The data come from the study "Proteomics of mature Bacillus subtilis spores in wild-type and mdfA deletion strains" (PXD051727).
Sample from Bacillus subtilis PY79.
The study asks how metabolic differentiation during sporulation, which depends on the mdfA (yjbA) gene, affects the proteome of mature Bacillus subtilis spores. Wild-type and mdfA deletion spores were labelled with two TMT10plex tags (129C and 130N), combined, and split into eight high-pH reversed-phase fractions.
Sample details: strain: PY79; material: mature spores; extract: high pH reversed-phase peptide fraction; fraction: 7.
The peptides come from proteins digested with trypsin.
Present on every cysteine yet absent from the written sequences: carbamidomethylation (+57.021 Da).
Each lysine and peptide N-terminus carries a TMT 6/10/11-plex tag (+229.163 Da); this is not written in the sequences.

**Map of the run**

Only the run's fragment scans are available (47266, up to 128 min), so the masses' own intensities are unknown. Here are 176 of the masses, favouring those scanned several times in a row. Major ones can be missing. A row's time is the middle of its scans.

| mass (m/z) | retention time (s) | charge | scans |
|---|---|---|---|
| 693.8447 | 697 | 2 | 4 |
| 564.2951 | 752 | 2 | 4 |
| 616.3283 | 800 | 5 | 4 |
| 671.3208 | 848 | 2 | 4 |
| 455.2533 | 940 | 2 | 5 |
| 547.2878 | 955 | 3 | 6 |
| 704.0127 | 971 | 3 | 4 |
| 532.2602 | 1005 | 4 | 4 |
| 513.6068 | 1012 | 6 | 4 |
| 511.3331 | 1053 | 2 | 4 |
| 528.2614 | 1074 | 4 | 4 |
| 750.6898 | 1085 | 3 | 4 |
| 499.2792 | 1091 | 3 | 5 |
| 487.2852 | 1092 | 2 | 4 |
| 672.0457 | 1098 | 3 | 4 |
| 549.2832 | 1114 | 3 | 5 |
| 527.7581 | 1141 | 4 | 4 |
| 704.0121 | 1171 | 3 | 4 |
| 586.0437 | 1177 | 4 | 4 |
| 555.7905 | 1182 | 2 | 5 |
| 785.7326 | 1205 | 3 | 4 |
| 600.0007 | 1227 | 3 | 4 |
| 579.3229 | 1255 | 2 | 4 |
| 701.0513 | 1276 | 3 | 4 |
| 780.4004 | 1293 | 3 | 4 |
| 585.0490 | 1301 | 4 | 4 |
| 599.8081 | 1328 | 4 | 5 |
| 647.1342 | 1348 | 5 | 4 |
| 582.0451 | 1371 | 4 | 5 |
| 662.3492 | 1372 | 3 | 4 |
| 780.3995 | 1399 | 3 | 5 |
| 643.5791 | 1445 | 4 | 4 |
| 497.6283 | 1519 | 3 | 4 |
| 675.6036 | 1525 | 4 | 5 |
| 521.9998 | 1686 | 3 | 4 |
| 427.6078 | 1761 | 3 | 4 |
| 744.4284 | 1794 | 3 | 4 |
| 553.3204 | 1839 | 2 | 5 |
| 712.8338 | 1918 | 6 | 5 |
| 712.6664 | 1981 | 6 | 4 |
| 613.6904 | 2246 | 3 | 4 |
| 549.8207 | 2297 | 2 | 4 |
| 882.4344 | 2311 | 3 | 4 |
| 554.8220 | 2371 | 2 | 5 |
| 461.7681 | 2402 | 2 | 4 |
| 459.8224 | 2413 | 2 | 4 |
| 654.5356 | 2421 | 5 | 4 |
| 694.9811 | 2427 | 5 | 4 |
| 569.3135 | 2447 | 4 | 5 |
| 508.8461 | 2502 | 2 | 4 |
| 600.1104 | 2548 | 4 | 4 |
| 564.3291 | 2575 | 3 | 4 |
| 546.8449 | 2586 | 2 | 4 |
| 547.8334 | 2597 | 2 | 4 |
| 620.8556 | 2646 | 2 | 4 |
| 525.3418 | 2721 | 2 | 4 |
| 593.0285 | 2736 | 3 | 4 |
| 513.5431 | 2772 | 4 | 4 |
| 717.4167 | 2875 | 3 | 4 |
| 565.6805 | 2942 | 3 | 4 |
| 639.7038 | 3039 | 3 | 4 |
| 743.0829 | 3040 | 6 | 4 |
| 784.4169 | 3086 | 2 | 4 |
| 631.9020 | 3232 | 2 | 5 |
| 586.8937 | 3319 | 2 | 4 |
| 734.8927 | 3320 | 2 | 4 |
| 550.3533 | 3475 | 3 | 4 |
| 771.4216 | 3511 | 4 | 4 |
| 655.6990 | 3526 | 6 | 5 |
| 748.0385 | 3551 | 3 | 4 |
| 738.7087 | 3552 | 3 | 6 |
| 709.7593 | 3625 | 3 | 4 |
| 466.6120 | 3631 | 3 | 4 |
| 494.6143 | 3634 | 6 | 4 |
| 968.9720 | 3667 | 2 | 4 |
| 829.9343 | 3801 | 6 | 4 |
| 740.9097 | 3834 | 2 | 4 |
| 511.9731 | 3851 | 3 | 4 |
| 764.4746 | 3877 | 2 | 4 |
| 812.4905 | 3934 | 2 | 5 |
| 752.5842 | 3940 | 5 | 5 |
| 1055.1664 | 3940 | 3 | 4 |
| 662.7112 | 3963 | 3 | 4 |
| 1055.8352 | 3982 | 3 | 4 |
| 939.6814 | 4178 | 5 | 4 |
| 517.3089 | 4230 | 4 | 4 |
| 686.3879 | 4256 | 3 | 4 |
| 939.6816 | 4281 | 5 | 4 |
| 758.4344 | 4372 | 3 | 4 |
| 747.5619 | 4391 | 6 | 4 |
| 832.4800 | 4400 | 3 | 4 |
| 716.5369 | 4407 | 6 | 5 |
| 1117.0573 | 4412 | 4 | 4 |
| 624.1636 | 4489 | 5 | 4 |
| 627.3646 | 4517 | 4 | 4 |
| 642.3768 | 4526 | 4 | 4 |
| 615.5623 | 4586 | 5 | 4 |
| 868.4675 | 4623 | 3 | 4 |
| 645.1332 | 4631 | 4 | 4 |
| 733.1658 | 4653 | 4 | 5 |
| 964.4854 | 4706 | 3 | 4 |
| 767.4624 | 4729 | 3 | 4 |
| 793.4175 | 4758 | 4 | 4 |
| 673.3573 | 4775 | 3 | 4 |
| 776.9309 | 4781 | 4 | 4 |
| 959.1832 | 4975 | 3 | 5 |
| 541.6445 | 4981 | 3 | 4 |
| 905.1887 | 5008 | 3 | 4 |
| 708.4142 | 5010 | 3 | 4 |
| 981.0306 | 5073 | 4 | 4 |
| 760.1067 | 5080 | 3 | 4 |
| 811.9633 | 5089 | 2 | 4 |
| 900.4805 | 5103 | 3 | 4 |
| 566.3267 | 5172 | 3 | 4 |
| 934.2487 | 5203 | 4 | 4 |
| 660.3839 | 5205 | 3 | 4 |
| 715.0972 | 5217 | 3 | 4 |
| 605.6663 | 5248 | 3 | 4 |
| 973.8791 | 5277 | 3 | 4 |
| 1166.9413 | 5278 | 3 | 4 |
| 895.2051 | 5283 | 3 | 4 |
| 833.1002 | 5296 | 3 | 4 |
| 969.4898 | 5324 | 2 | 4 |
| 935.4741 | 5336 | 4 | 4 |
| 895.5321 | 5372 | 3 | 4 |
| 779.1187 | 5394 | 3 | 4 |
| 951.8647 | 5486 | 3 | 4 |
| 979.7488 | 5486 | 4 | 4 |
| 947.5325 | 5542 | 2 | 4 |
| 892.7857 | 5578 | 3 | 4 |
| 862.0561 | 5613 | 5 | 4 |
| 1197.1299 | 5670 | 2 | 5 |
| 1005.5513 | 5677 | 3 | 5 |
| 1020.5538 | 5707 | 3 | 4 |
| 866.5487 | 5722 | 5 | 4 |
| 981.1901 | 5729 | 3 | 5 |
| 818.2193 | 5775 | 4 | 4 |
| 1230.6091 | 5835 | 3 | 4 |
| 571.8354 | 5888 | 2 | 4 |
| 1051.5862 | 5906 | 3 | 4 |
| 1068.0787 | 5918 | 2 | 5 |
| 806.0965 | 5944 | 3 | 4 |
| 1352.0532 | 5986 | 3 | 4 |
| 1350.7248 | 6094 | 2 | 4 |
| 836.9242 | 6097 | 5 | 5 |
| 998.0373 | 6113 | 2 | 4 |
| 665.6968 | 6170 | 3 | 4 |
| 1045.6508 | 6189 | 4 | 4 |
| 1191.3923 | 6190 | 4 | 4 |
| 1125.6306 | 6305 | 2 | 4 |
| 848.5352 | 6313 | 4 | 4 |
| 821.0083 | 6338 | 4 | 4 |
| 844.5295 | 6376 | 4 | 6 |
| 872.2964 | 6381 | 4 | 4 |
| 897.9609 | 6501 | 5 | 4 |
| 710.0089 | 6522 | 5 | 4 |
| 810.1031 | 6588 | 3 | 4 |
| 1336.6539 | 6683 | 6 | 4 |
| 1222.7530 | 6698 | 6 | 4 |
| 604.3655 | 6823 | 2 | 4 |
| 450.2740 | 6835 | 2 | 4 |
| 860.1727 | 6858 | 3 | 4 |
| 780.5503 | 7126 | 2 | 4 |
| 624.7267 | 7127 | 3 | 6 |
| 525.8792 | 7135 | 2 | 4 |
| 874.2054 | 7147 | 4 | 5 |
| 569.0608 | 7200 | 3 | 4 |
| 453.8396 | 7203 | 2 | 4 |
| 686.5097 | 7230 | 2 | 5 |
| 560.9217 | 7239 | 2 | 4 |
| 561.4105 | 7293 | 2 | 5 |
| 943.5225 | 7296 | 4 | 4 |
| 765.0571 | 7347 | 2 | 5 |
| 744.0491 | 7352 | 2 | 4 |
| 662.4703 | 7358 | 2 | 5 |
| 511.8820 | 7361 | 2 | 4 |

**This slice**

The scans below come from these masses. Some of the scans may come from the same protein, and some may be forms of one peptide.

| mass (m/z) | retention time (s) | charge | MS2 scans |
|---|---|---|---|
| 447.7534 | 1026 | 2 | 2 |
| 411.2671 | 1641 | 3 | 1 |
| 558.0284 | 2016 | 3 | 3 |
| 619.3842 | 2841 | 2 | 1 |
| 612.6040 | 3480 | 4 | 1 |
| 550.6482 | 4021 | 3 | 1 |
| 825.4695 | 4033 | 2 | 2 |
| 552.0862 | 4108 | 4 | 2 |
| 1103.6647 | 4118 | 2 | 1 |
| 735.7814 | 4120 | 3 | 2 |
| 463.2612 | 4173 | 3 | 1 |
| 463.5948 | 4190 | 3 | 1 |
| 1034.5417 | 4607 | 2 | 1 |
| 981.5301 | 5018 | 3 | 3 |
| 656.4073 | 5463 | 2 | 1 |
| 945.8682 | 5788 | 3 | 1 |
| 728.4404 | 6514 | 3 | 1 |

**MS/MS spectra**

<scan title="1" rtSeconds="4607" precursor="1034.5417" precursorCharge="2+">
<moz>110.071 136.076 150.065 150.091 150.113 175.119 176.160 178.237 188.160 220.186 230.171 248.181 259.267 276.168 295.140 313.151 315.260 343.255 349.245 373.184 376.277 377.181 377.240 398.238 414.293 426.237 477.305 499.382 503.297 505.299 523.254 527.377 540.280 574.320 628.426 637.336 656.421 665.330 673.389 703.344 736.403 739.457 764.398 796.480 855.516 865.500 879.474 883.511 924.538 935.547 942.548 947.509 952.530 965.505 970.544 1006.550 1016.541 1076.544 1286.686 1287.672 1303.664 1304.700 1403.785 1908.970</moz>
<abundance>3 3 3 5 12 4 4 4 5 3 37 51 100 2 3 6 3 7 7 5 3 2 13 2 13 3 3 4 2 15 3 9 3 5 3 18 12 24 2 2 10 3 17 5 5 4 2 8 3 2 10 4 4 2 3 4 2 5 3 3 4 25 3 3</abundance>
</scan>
Matched peaks:
  230.171 intact tag
  1304.700 y11
  665.330 b3
  637.336 a3
  764.398 b4
  505.299 b2
  377.240 b1
  736.403 a4
  349.245 a1
  313.151 int. PSQ
  1076.544 b7
  373.184 y3-NH3
  175.119 y1
  1303.664 b9
  477.305 a2
  295.140 int. PSQ-H2O
  426.237 int. PSQI
  540.280 int. PSQIN
  1286.686 y11-H2O
  136.076 Y immonium
  1287.672 y11-NH3
  879.474 y7
  377.181 int. NYV
  503.297 y4
  276.168 y2
  703.344 int. PSQINY
Rank 1: FQCVPSQINYVINTR
Confidence in the match: near certain, 99%
Protein: Transcriptional regulator CtsR (ctsR, P37568)

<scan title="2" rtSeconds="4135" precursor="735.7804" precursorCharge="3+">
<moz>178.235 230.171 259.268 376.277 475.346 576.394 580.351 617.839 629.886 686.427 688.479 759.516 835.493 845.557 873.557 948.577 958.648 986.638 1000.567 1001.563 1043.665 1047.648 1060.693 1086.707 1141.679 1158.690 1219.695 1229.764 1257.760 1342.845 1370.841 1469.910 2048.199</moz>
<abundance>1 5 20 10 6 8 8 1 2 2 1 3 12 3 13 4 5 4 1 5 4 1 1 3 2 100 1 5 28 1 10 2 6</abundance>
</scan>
Matched peaks:
  1158.690 b7
  1257.760 b8
  873.557 b4
  835.493 y5
  376.277 y1
  1370.841 b9
  576.394 y3
  475.346 y2
  958.648 a5
  230.171 intact tag
  1229.764 a8
  986.638 b5
  948.577 y6
  1043.665 b6
  759.516 b3
  1469.910 b10
  1219.695 y9
  688.479 b2
  1342.845 a9
  1047.648 y7
Rank 1: KTANIGDVIVCTVK
Confidence in the match: near certain, 99%
Protein: Large ribosomal subunit protein uL14 (rplN, P12875)

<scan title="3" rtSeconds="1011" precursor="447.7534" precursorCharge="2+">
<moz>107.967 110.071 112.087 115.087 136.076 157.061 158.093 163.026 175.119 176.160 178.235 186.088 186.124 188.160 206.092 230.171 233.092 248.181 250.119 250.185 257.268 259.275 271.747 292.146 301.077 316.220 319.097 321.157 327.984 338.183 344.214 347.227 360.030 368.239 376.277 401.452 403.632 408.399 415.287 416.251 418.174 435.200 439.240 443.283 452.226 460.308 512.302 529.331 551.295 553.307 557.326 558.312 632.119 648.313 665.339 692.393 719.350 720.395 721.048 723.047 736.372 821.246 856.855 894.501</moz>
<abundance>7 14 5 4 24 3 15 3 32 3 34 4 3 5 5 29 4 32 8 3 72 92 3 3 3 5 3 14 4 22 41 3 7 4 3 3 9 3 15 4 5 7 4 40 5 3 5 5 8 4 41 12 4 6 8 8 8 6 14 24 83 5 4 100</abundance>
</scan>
Matched peaks: none
Rank 1: no confident match

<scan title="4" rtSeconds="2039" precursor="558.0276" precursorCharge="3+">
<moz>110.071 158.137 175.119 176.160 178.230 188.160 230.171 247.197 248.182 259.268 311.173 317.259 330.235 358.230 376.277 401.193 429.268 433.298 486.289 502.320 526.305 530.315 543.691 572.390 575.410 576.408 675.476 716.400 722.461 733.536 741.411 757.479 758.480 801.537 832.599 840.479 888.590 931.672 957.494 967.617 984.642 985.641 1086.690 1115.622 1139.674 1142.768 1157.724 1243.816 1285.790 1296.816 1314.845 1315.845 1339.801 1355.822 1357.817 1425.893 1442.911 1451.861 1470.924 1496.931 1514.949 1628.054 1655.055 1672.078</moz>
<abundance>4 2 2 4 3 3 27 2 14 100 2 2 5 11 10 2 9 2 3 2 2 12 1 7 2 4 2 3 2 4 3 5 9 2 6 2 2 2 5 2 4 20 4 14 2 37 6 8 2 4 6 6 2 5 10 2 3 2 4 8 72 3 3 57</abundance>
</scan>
Matched peaks:
  1672.078 p
  1142.768 y7
  230.171 intact tag
  530.315 b3
  358.230 b1
  376.277 y1
  429.268 b2
  1243.816 y8
  832.599 y3
  1315.845 y9 isotope
  1314.845 y9
  330.235 a1
  733.536 y2
  1296.816 b9
  741.411 b6
  502.320 a3
  840.479 b7
  311.173 int. PGGV
  931.672 y4
Rank 1: QATPGGVVKK
Confidence in the match: near certain, 99%
Protein: Large ribosomal subunit protein uL14 (rplN, P12875)

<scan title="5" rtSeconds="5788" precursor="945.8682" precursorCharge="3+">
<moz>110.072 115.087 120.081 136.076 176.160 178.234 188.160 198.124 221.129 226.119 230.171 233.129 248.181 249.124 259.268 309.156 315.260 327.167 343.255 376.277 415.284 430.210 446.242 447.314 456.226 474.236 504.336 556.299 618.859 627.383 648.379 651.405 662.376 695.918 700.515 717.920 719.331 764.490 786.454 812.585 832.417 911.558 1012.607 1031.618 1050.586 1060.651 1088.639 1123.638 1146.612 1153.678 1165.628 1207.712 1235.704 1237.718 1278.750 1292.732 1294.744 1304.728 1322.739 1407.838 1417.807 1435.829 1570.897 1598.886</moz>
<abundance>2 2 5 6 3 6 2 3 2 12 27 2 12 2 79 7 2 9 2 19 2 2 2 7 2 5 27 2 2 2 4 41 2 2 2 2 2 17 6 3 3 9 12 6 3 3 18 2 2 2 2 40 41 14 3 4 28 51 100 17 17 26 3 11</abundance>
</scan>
Matched peaks:
  1322.739 b8
  1304.728 b8-H2O
  651.405 y4
  1235.704 b7
  1207.712 a7
  1294.744 a8
  230.171 intact tag
  504.336 y3
  1435.829 b9
  376.277 y1
  1088.639 b6
  1417.807 b9-H2O
  1407.838 a9
  764.490 y5
  1237.718 y9
  1012.607 y7
  226.119 int. PQ
  1598.886 b10
  911.558 y6
  327.167 int. PQT
  309.156 int. PQT-H2O
  447.314 y2
  1031.618 b5
  136.076 Y immonium
  474.236 int. PQTF
  120.081 F immonium
  1060.651 a6
  1570.897 a10
  198.124 int. PQ-CO
  700.515 b2
  249.124 int. TF
  1123.638 y8-NH3
  343.255 b1
  315.260 a1
  415.284 b3++
  221.129 int. TF-CO
Rank 1: LKEDSGFSIYPQTFIFGAK
Confidence in the match: near certain, 99%
Protein: Glycogen phosphorylase (glgP, P39123)

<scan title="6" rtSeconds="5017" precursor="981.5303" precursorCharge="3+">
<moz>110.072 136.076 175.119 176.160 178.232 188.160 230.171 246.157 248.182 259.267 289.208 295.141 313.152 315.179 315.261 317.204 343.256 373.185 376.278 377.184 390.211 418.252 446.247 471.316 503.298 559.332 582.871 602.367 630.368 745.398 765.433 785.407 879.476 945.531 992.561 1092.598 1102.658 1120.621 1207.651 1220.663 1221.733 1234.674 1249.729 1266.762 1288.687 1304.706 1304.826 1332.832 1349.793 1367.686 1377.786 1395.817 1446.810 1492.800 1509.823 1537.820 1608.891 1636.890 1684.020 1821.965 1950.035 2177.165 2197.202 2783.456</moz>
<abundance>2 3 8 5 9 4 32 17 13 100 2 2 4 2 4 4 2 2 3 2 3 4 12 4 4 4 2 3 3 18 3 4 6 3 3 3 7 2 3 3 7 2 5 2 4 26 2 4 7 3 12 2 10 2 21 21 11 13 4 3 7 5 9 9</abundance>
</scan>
Matched peaks:
  230.171 intact tag
  1304.706 y11
  1509.823 a9
  1537.820 b9
  745.398 b5
  1636.890 b10
  1377.786 b8
  446.247 b2
  1608.891 a10
  175.119 y1
  1221.733 a7
  1349.793 a8
  1102.658 b6
  879.476 y7
  1249.729 b7
  559.332 b3
  313.152 int. PSQ
  503.298 y4
  418.252 a2
  317.204 b1
  136.076 Y immonium
  630.368 b4
  765.433 y6
  390.211 y3
  602.367 y5
  1207.651 y10
  992.561 y8
  289.208 a1
  295.141 int. PSQ-H2O
  1120.621 y9
  373.185 y3-NH3
  377.184 int. NYV
Rank 1: SEIADKFQCVPSQINYVINTR isolated at M+2
Confidence in the match: near certain, 99%
Protein: Transcriptional regulator CtsR (ctsR, P37568)

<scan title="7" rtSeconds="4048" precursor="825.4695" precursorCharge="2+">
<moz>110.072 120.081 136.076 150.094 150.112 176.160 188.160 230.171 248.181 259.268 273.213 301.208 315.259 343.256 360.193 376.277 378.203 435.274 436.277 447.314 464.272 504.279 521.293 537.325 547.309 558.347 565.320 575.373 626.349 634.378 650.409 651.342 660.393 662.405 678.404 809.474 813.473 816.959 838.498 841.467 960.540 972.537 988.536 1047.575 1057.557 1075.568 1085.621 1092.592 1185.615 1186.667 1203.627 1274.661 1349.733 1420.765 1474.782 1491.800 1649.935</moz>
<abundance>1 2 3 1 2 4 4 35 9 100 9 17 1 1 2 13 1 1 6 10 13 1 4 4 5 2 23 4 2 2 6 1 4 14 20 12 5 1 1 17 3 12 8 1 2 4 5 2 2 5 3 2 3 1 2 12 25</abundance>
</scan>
Matched peaks:
  230.171 intact tag
  1649.935 p
  565.320 b3
  678.404 b4
  841.467 b5
  301.208 b1
  662.405 y4
  464.272 b2
  376.277 y1
  809.474 y5
  972.537 y6
  447.314 y2
  273.213 a1
  988.536 b6
  436.277 a2
  650.409 a4
  1085.621 y7
  813.473 a5
  547.309 b3-H2O
  1186.667 y8
  537.325 a3
  575.373 y3
  660.393 b4-H2O
  1075.568 b7
  1349.733 y9
  1203.627 b8
  136.076 Y immonium
  960.540 a6
  1185.615 b8-H2O
  1274.661 b9
  1057.557 b7-H2O
  360.193 int. YTL-H2O
  558.347 y3-NH3
  120.081 F immonium
  378.203 int. YTL
  1047.575 a7
  816.959 p-NH3++
Rank 1: AYTLYFSQAK
Confidence in the match: near certain, 99%
Protein: Uncharacterized protein YdeI (ydeI, P96666)

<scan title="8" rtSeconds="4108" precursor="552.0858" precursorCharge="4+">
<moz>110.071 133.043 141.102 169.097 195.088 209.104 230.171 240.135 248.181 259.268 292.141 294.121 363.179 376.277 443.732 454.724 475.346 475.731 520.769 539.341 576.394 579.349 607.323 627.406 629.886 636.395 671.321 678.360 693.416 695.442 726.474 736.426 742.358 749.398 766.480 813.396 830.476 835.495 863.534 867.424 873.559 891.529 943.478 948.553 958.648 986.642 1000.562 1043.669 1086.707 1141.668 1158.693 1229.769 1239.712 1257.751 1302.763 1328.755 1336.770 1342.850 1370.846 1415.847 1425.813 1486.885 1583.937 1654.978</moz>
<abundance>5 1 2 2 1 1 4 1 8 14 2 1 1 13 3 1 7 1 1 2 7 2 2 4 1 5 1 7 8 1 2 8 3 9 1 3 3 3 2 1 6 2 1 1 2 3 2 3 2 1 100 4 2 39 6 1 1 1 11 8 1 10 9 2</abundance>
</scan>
Same neutral mass as scan 2, at another charge and at about the same time. Recurring here: scan 2's b6, b7, b8, b9, y1, y2, y3 and y5.
Matched peaks:
  1158.693 b7
  1257.751 b8
  376.277 y1
  1370.846 b9
  736.426 y4
  576.394 y3
  475.346 y2
  873.559 b4
  1229.769 a8
  230.171 intact tag
  986.642 b5
  835.495 y5
  1043.669 b6
  958.648 a5
  1342.850 a9
  1141.668 b7-NH3
  133.043 C(cam) immonium
Rank 1: KTANIGDVIVCTVK
Confidence in the match: near certain, 99%
Protein: Large ribosomal subunit protein uL14 (rplN, P12875)

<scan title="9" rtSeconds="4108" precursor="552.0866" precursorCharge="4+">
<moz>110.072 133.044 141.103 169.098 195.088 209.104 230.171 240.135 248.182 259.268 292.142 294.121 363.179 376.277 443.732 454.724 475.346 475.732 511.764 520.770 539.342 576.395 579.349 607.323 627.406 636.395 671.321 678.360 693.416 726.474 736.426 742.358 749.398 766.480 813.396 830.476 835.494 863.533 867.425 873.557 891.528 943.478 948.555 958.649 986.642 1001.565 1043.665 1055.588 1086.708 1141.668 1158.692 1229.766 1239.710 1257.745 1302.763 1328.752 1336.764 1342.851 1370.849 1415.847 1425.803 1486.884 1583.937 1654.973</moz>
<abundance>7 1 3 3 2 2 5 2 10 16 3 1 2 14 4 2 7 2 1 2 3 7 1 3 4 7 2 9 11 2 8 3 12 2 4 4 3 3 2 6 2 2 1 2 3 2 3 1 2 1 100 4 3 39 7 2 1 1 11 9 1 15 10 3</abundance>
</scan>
Same neutral mass as scan 2, in a different charge state and at about the same time. The peaks in common include scan 2's b5, b6, b7, b9, y1, y2, y3 and y5.
Matched peaks:
  1158.692 b7
  376.277 y1
  1370.849 b9
  736.426 y4
  576.395 y3
  475.346 y2
  873.557 b4
  230.171 intact tag
  986.642 b5
  835.494 y5
  1043.665 b6
  958.649 a5
  1342.851 a9
  1141.668 b7-NH3
  133.044 C(cam) immonium
Rank 1: KTANIGDVIVCTVK
Confidence in the match: near certain, 99%
Protein: Large ribosomal subunit protein uL14 (rplN, P12875)

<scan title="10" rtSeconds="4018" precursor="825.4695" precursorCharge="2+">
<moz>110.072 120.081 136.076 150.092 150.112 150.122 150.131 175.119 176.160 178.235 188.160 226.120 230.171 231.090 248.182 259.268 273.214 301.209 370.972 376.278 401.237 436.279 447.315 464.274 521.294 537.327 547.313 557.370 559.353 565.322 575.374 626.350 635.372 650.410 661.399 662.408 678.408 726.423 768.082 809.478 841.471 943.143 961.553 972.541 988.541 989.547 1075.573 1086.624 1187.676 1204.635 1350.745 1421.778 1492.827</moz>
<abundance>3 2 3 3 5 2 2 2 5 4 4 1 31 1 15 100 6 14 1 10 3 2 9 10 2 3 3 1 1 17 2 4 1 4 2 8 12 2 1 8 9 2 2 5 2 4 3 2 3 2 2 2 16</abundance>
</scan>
The same precursor as scan 7 and at about the same time. Recurring here: that scan's b6, b7, y1, y2, y3, y4, y5 and y6.
Matched peaks:
  230.171 intact tag
  565.322 b3
  301.209 b1
  678.408 b4
  464.274 b2
  376.278 y1
  841.471 b5
  447.315 y2
  809.478 y5
  662.408 y4
  273.214 a1
  972.541 y6
  650.410 a4
  136.076 Y immonium
  547.313 b3-H2O
  1075.573 b7
  537.327 a3
  575.374 y3
  120.081 F immonium
  436.279 a2
  988.541 b6
Rank 1: AYTLYFSQAK
Confidence in the match: near certain, 99%
Protein: Uncharacterized protein YdeI (ydeI, P96666)

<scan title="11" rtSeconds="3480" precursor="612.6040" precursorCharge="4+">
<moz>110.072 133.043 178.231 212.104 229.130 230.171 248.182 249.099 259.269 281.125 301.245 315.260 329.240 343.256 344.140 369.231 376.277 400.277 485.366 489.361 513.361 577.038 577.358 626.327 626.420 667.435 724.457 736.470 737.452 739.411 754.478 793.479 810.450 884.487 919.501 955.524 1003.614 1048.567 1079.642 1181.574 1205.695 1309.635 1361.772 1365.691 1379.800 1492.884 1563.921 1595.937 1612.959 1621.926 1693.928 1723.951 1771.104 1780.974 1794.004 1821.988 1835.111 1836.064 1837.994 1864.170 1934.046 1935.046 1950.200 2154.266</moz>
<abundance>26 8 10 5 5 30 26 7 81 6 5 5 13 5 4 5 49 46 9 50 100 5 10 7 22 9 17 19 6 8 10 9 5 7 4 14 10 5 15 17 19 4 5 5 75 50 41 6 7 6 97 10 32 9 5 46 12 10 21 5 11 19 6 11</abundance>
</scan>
Matched peaks:
  513.361 b3
  1693.928 b15
  1379.800 y10
  489.361 y2
  1492.884 y11
  376.277 y1
  400.277 b2
  1821.988 b16
  1563.921 y12
  230.171 intact tag
  110.072 H immonium
  626.420 y3
  1837.994 y15
  1935.046 y16
  736.470 y4-H2O
  724.457 b6
  1079.642 y7
  955.524 b8
  329.240 b1
  754.478 y4
  1723.951 y13
  667.435 b5
  1780.974 y14
  485.366 a3
  133.043 C(cam) immonium
  884.487 b7
  737.452 y4-NH3
  301.245 a1
  369.231 y4-NH3++
  212.104 int. PGG
  1794.004 a16
  919.501 y15++
Rank 1: VALPGGCAIGSRPIDQHLK
Confidence in the match: near certain, 99%
Protein: UDP-N-acetylglucosamine 1-carboxyvinyltransferase 1 (murAA, P70965)

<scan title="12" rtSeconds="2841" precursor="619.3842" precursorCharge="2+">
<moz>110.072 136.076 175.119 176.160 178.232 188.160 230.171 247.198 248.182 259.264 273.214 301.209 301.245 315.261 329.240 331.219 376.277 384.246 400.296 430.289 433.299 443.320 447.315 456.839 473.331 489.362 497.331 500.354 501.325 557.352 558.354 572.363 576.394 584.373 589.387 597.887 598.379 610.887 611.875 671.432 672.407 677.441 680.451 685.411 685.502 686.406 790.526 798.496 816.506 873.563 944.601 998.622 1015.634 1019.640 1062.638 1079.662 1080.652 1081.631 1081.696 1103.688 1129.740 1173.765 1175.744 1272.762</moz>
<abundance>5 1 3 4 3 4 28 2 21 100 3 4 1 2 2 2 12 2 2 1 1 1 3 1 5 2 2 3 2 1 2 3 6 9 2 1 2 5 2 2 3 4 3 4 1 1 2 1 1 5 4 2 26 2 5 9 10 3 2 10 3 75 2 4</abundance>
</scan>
Matched peaks:
  230.171 intact tag
  376.277 y1
  576.394 y3
  873.563 y6-CH4SO
  677.441 y4
  301.209 b1
  685.411 b5-CH4SO
  273.214 a1
  790.526 y5
  489.362 y2
  598.379 b4-CH4SO
  384.246 b2-CH4SO
  497.331 b3-CH4SO
  798.496 b6-CH4SO
Rank 1: AM(ox)LTSLK
Confidence in the match: very likely, 90%
Protein: Transcriptional regulator CtsR (ctsR, P37568)

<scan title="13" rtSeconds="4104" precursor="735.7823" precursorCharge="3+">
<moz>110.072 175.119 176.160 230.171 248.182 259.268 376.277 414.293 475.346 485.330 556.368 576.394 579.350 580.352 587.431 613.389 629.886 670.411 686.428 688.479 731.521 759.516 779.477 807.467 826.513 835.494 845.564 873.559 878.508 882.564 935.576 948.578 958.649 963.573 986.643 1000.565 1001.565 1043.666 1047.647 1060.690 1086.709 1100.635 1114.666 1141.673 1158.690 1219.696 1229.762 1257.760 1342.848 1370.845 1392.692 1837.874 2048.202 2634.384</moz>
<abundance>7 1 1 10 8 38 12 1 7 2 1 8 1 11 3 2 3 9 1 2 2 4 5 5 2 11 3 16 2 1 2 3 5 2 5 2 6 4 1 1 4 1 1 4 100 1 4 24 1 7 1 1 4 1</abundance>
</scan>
The same precursor as scan 2. Recurring here: that scan's b9, y1, y2, y3, y5, y6, y7 and y9.
Matched peaks:
  1158.690 b7
  1257.760 b8
  873.559 b4
  376.277 y1
  835.494 y5
  230.171 intact tag
  576.394 y3
  1370.845 b9
  475.346 y2
  958.649 a5
  986.643 b5
  1229.762 a8
  1043.666 b6
  759.516 b3
  1141.673 b7-NH3
  948.578 y6
  845.564 a4
  587.431 b1
  731.521 a3
  688.479 b2
  1047.647 y7
  1342.848 a9
  1219.696 y9
Rank 1: KTANIGDVIVCTVK
Confidence in the match: near certain, 99%
Protein: Large ribosomal subunit protein uL14 (rplN, P12875)

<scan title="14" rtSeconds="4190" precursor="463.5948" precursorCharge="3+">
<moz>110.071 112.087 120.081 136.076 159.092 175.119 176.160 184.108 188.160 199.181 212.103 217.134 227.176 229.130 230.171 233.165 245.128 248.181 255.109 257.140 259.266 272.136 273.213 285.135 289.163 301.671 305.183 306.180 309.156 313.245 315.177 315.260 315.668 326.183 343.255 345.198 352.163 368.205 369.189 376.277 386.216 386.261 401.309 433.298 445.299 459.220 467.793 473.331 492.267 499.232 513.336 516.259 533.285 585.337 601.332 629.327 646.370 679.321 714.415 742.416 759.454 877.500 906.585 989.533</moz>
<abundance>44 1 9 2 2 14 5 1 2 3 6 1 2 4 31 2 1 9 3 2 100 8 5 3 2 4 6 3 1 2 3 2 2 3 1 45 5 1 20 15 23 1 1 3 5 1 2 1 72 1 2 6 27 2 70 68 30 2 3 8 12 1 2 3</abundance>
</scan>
Matched peaks:
  492.267 b2
  601.332 a3
  629.327 b3
  345.198 b1
  110.071 H immonium
  230.171 intact tag
  646.370 y5
  533.285 y4
  386.216 y3
  369.189 y3-NH3
  175.119 y1
  759.454 y6
  120.081 F immonium
  272.136 y2-NH3
  742.416 b4
  212.103 int. PN
  516.259 y4-NH3
  199.181 int. LL-CO
  315.177 y5-NH3++
  714.415 a4
  285.135 int. FH
  257.140 int. FH-CO
  289.163 y2
  227.176 int. LL
  245.128 int. FP
  368.205 y3-H2O
  217.134 int. FP-CO
  184.108 int. PN-CO
  112.087 R-NH3 immonium
Rank 1: DFHLLFPNR isolated at M+1
Confidence in the match: near certain, 99%
Protein: Glycogen phosphorylase (glgP, P39123)

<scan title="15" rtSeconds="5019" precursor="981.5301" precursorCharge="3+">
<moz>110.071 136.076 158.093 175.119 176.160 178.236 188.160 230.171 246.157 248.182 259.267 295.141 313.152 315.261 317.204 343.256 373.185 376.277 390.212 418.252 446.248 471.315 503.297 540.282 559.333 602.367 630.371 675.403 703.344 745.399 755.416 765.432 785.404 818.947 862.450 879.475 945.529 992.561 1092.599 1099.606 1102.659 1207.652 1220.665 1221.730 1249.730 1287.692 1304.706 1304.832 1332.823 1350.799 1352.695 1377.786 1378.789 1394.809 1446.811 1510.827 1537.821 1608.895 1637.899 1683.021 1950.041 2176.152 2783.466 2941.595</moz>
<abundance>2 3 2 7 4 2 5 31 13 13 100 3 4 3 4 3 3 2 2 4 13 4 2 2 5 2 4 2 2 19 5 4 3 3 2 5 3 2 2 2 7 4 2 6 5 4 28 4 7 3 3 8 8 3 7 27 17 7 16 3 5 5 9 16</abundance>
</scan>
Matched peaks:
  230.171 intact tag
  1304.706 y11
  745.399 b5
  1537.821 b9
  446.248 b2
  1378.789 b8 isotope
  1377.786 b8
  175.119 y1
  1102.659 b6
  1221.730 a7
  2176.152 b15
  559.333 b3
  879.475 y7
  1249.730 b7
  418.252 a2
  1207.652 y10
  313.152 int. PSQ
  317.204 b1
  765.432 y6
  630.371 b4
  136.076 Y immonium
  818.947 b10++
  295.141 int. PSQ-H2O
  373.185 y3-NH3
  503.297 y4
  602.367 y5
  390.212 y3
  703.344 int. PSQINY
  540.282 int. PSQIN
  992.561 y8
  158.093 y1-NH3
  862.450 y7-NH3
Rank 1: SEIADKFQCVPSQINYVINTR isolated at M+2
Confidence in the match: near certain, 99%
Protein: Transcriptional regulator CtsR (ctsR, P37568)

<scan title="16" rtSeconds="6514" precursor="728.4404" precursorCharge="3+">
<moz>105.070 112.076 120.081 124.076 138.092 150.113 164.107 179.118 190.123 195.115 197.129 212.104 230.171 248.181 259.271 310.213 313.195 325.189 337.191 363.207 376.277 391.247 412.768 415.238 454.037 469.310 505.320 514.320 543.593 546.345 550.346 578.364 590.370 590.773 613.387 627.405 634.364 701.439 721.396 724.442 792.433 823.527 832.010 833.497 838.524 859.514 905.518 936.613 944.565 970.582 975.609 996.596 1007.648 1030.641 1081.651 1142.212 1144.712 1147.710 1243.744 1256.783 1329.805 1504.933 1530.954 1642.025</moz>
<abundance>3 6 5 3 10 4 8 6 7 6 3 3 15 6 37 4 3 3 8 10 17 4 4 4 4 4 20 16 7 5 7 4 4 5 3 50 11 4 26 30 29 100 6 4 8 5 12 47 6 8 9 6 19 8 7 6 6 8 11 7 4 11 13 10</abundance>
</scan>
Matched peaks:
  823.527 b6
  627.405 b4
  936.613 b7
  792.433 y5
  721.396 y4
  505.320 y2
  1007.648 b8
  376.277 y1
  514.320 b3
  230.171 intact tag
  905.518 y6
  634.364 y3
  1147.710 b10-H2O
  310.213 int. VLP
  197.129 int. PV
Rank 1: NAVLPVIAASLLASEEK
Confidence in the match: near certain, 99%
Protein: UDP-N-acetylglucosamine 1-carboxyvinyltransferase 1 (murAA, P70965)

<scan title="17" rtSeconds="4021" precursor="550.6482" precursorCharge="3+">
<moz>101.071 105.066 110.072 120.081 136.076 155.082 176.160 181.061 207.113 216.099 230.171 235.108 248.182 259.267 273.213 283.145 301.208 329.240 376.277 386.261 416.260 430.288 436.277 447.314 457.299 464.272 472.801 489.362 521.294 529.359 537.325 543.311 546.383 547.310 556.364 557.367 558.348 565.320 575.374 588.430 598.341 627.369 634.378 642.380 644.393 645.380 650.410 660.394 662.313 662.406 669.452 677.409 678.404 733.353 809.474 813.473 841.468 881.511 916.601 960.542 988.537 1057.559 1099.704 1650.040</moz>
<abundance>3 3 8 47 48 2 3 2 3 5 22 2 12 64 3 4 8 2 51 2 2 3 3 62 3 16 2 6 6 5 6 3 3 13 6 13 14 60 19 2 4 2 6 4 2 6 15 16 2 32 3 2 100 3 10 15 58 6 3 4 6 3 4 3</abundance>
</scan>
Same neutral mass as scan 7, in a different charge state and at about the same time. Shared peaks include that scan's b4, b5, b6, y1, y2, y3, y4 and y5.
Matched peaks:
  678.404 b4
  447.314 y2
  565.320 b3
  841.468 b5
  376.277 y1
  136.076 Y immonium
  120.081 F immonium
  662.406 y4
  230.171 intact tag
  575.374 y3
  464.272 b2
  660.394 b4-H2O
  813.473 a5
  650.410 a4
  558.348 y3-NH3
  547.310 b3-H2O
  809.474 y5
  301.208 b1
  645.380 y4-NH3
  537.325 a3
  988.537 b6
  216.099 int. SQ
  960.542 a6
  1057.559 b7-H2O
  543.311 y7++
  430.288 y2-NH3
  207.113 int. FS-CO
  436.277 a2
  273.213 a1
  101.071 Q immonium
  235.108 int. FS
  644.393 y4-H2O
Rank 1: AYTLYFSQAK
Confidence in the match: near certain, 99%
Protein: Uncharacterized protein YdeI (ydeI, P96666)

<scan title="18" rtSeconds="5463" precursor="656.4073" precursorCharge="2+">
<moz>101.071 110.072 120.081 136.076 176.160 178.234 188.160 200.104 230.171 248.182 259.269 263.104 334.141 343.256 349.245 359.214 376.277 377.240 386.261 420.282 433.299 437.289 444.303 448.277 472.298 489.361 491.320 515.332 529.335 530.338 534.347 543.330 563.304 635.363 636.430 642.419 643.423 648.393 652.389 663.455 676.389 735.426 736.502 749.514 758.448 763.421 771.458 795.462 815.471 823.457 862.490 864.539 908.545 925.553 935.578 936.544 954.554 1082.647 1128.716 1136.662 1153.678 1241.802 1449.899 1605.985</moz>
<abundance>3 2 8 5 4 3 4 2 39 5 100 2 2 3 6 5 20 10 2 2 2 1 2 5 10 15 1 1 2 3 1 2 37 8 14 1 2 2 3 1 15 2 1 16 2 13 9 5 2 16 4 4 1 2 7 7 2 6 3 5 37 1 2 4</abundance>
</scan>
Matched peaks:
  230.171 intact tag
  563.304 b3
  376.277 y1
  823.457 b5
  749.514 y4
  676.389 b4
  489.361 y2
  636.430 y3
  377.240 b1
  120.081 F immonium
  935.578 y6
  936.544 b6
  349.245 a1
  795.462 a5
  448.277 b2
  864.539 y5
  420.282 a2
  648.393 a4
  908.545 a6
Rank 1: FADLFLK
Confidence in the match: near certain, 99%
Protein: Glycogen phosphorylase (glgP, P39123)

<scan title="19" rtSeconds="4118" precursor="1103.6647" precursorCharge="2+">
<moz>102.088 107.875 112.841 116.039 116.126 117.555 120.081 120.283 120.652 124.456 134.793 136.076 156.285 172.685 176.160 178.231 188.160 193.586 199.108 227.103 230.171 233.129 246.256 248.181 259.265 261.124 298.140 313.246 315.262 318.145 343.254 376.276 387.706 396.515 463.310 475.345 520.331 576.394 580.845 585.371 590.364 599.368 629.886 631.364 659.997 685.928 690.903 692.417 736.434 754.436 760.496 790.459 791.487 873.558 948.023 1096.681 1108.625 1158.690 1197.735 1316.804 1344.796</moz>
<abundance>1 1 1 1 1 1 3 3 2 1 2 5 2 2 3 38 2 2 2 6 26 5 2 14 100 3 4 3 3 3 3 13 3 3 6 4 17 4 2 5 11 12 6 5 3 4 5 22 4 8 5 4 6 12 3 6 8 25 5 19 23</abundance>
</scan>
Matched peaks:
  230.171 intact tag
  1158.690 b7
  376.276 y1
  873.558 b4
  685.928 b9++
  475.345 y2
  576.394 y3
Rank 1: KTANIGDVIVCTVK isolated at M+1
Confidence in the match: very likely, 85%
Protein: Large ribosomal subunit protein uL14 (rplN, P12875)

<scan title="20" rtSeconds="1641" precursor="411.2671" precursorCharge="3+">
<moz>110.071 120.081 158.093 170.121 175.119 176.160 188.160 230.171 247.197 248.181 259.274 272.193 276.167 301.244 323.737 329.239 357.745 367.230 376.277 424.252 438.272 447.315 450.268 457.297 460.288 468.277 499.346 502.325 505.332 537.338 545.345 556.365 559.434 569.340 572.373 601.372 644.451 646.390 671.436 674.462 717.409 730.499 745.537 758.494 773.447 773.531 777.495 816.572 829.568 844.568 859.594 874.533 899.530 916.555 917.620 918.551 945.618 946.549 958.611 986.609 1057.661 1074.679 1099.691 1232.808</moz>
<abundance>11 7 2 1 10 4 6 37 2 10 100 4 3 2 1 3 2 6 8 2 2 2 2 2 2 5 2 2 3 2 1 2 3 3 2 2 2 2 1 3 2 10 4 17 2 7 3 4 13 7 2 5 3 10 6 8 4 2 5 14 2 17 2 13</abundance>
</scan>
Matched peaks:
  230.171 intact tag
  376.277 y1
  367.230 y5++
  329.239 b1
  556.365 b4
  301.244 a1
  773.447 y6-NH3
  499.346 b3
  572.373 y3-NH3
Rank 1: VLGGSGRK
Confidence in the match: very likely, 90%
Protein: Large ribosomal subunit protein uL14 (rplN, P12875)
Probable co-eluting peptide: KSVATIR, charge 3, m/z 411.61; its peaks: y1 175.119, y4 460.288, y6 646.390, b2 674.462, b3 773.531, b4 844.568, b5 945.618

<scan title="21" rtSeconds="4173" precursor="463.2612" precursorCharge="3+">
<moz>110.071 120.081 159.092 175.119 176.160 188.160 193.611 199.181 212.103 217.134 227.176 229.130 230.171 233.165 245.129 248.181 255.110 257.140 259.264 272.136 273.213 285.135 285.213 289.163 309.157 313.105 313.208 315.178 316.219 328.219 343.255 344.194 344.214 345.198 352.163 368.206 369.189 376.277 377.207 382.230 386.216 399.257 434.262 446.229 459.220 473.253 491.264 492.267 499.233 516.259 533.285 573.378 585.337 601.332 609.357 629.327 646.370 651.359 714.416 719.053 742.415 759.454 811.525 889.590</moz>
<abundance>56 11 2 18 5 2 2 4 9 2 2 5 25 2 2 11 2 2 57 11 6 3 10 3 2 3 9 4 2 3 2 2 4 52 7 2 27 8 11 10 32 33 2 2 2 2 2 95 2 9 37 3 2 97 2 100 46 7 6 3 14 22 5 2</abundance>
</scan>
Matched peaks:
  629.327 b3
  601.332 a3
  492.267 b2
  110.071 H immonium
  345.198 b1
  646.370 y5
  533.285 y4
  386.216 y3
  369.189 y3-NH3
  230.171 intact tag
  759.454 y6
  175.119 y1
  742.415 b4
  120.081 F immonium
  272.136 y2-NH3
  212.103 int. PN
  516.259 y4-NH3
  714.416 a4
  199.181 int. LL-CO
  315.178 y5-NH3++
  285.135 int. FH
  289.163 y2
  217.134 int. FP-CO
  257.140 int. FH-CO
  227.176 int. LL
  368.206 y3-H2O
  193.611 y3++
  245.129 int. FP
Rank 1: DFHLLFPNR
Confidence in the match: near certain, 99%
Protein: Glycogen phosphorylase (glgP, P39123)

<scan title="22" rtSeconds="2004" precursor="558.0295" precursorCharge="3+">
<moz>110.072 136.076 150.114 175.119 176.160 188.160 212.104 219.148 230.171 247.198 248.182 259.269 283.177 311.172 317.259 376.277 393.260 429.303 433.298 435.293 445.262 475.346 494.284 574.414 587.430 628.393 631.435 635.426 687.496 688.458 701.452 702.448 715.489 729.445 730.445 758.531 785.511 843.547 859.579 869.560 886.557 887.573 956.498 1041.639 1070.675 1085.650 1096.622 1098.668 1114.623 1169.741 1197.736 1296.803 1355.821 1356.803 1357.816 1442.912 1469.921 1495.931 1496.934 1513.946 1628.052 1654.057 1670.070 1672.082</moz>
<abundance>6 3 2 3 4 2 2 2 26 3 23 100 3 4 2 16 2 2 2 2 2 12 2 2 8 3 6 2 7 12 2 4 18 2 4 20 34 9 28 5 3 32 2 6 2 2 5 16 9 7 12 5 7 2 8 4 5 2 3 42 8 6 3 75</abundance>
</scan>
Matched peaks:
  1672.082 p
  785.511 y6
  887.573 b4
  859.579 a4
  230.171 intact tag
  758.531 a3
  715.489 b2
  376.277 y1
  1098.668 b7
  688.458 y5
  475.346 y2
  1197.736 b8
  587.430 b1
  1169.741 a8
  687.496 a2
  1041.639 b6
  631.435 y4
  1296.803 b9
  869.560 b4-H2O
  311.172 int. PGGV
  886.557 y7
  393.260 y6++
  1070.675 a7
  574.414 y3
  212.104 int. PGG
  1085.650 y9
Rank 1: KQATPGGVVK
Confidence in the match: near certain, 99%
Protein: Large ribosomal subunit protein uL14 (rplN, P12875)

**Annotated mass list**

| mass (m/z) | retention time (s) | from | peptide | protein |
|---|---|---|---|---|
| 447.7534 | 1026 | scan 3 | no label | - |
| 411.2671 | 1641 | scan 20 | VLGGSGRK | rplN |
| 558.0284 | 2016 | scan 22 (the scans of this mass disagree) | KQATPGGVVK | rplN |
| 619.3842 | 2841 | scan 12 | AM(ox)LTSLK | ctsR |
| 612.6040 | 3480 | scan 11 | VALPGGCAIGSRPIDQHLK | murAA |
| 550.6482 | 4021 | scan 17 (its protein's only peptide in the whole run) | AYTLYFSQAK | ydeI (rests on one peptide) |
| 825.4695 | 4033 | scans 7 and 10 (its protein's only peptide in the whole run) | AYTLYFSQAK | ydeI (rests on one peptide) |
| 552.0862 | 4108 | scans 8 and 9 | KTANIGDVIVCTVK | rplN |
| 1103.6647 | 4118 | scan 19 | KTANIGDVIVCTVK isolated at M+1 | rplN |
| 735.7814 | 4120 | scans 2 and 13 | KTANIGDVIVCTVK | rplN |
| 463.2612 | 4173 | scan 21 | DFHLLFPNR | glgP |
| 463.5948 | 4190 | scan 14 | DFHLLFPNR isolated at M+1 | glgP |
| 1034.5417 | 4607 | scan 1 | FQCVPSQINYVINTR | ctsR |
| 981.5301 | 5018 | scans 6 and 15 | SEIADKFQCVPSQINYVINTR isolated at M+2 | ctsR |
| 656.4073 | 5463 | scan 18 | FADLFLK | glgP |
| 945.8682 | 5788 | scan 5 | LKEDSGFSIYPQTFIFGAK | glgP |
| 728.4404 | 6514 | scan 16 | NAVLPVIAASLLASEEK | murAA |

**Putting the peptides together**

- Scans 1, 6, 12 and 15: 3 peptides of Transcriptional regulator CtsR (ctsR, P37568). These scans cover residues 30-50 and 146-152 of its 154 residues.
- Scans 2, 4, 8, 9, 13, 19, 20 and 22: 4 peptides of Large ribosomal subunit protein uL14 (rplN, P12875). These scans cover residues 24-54 of its 122 residues.
- Scans 5, 14, 18 and 21: 3 peptides of Glycogen phosphorylase (glgP, P39123). These scans cover residues 8-14, 436-444 and 556-574 of its 798 residues.
- Scans 11 and 16: 2 peptides of UDP-N-acetylglucosamine 1-carboxyvinyltransferase 1 (murAA, P70965). These scans cover residues 23-39 and 111-129 of its 436 residues.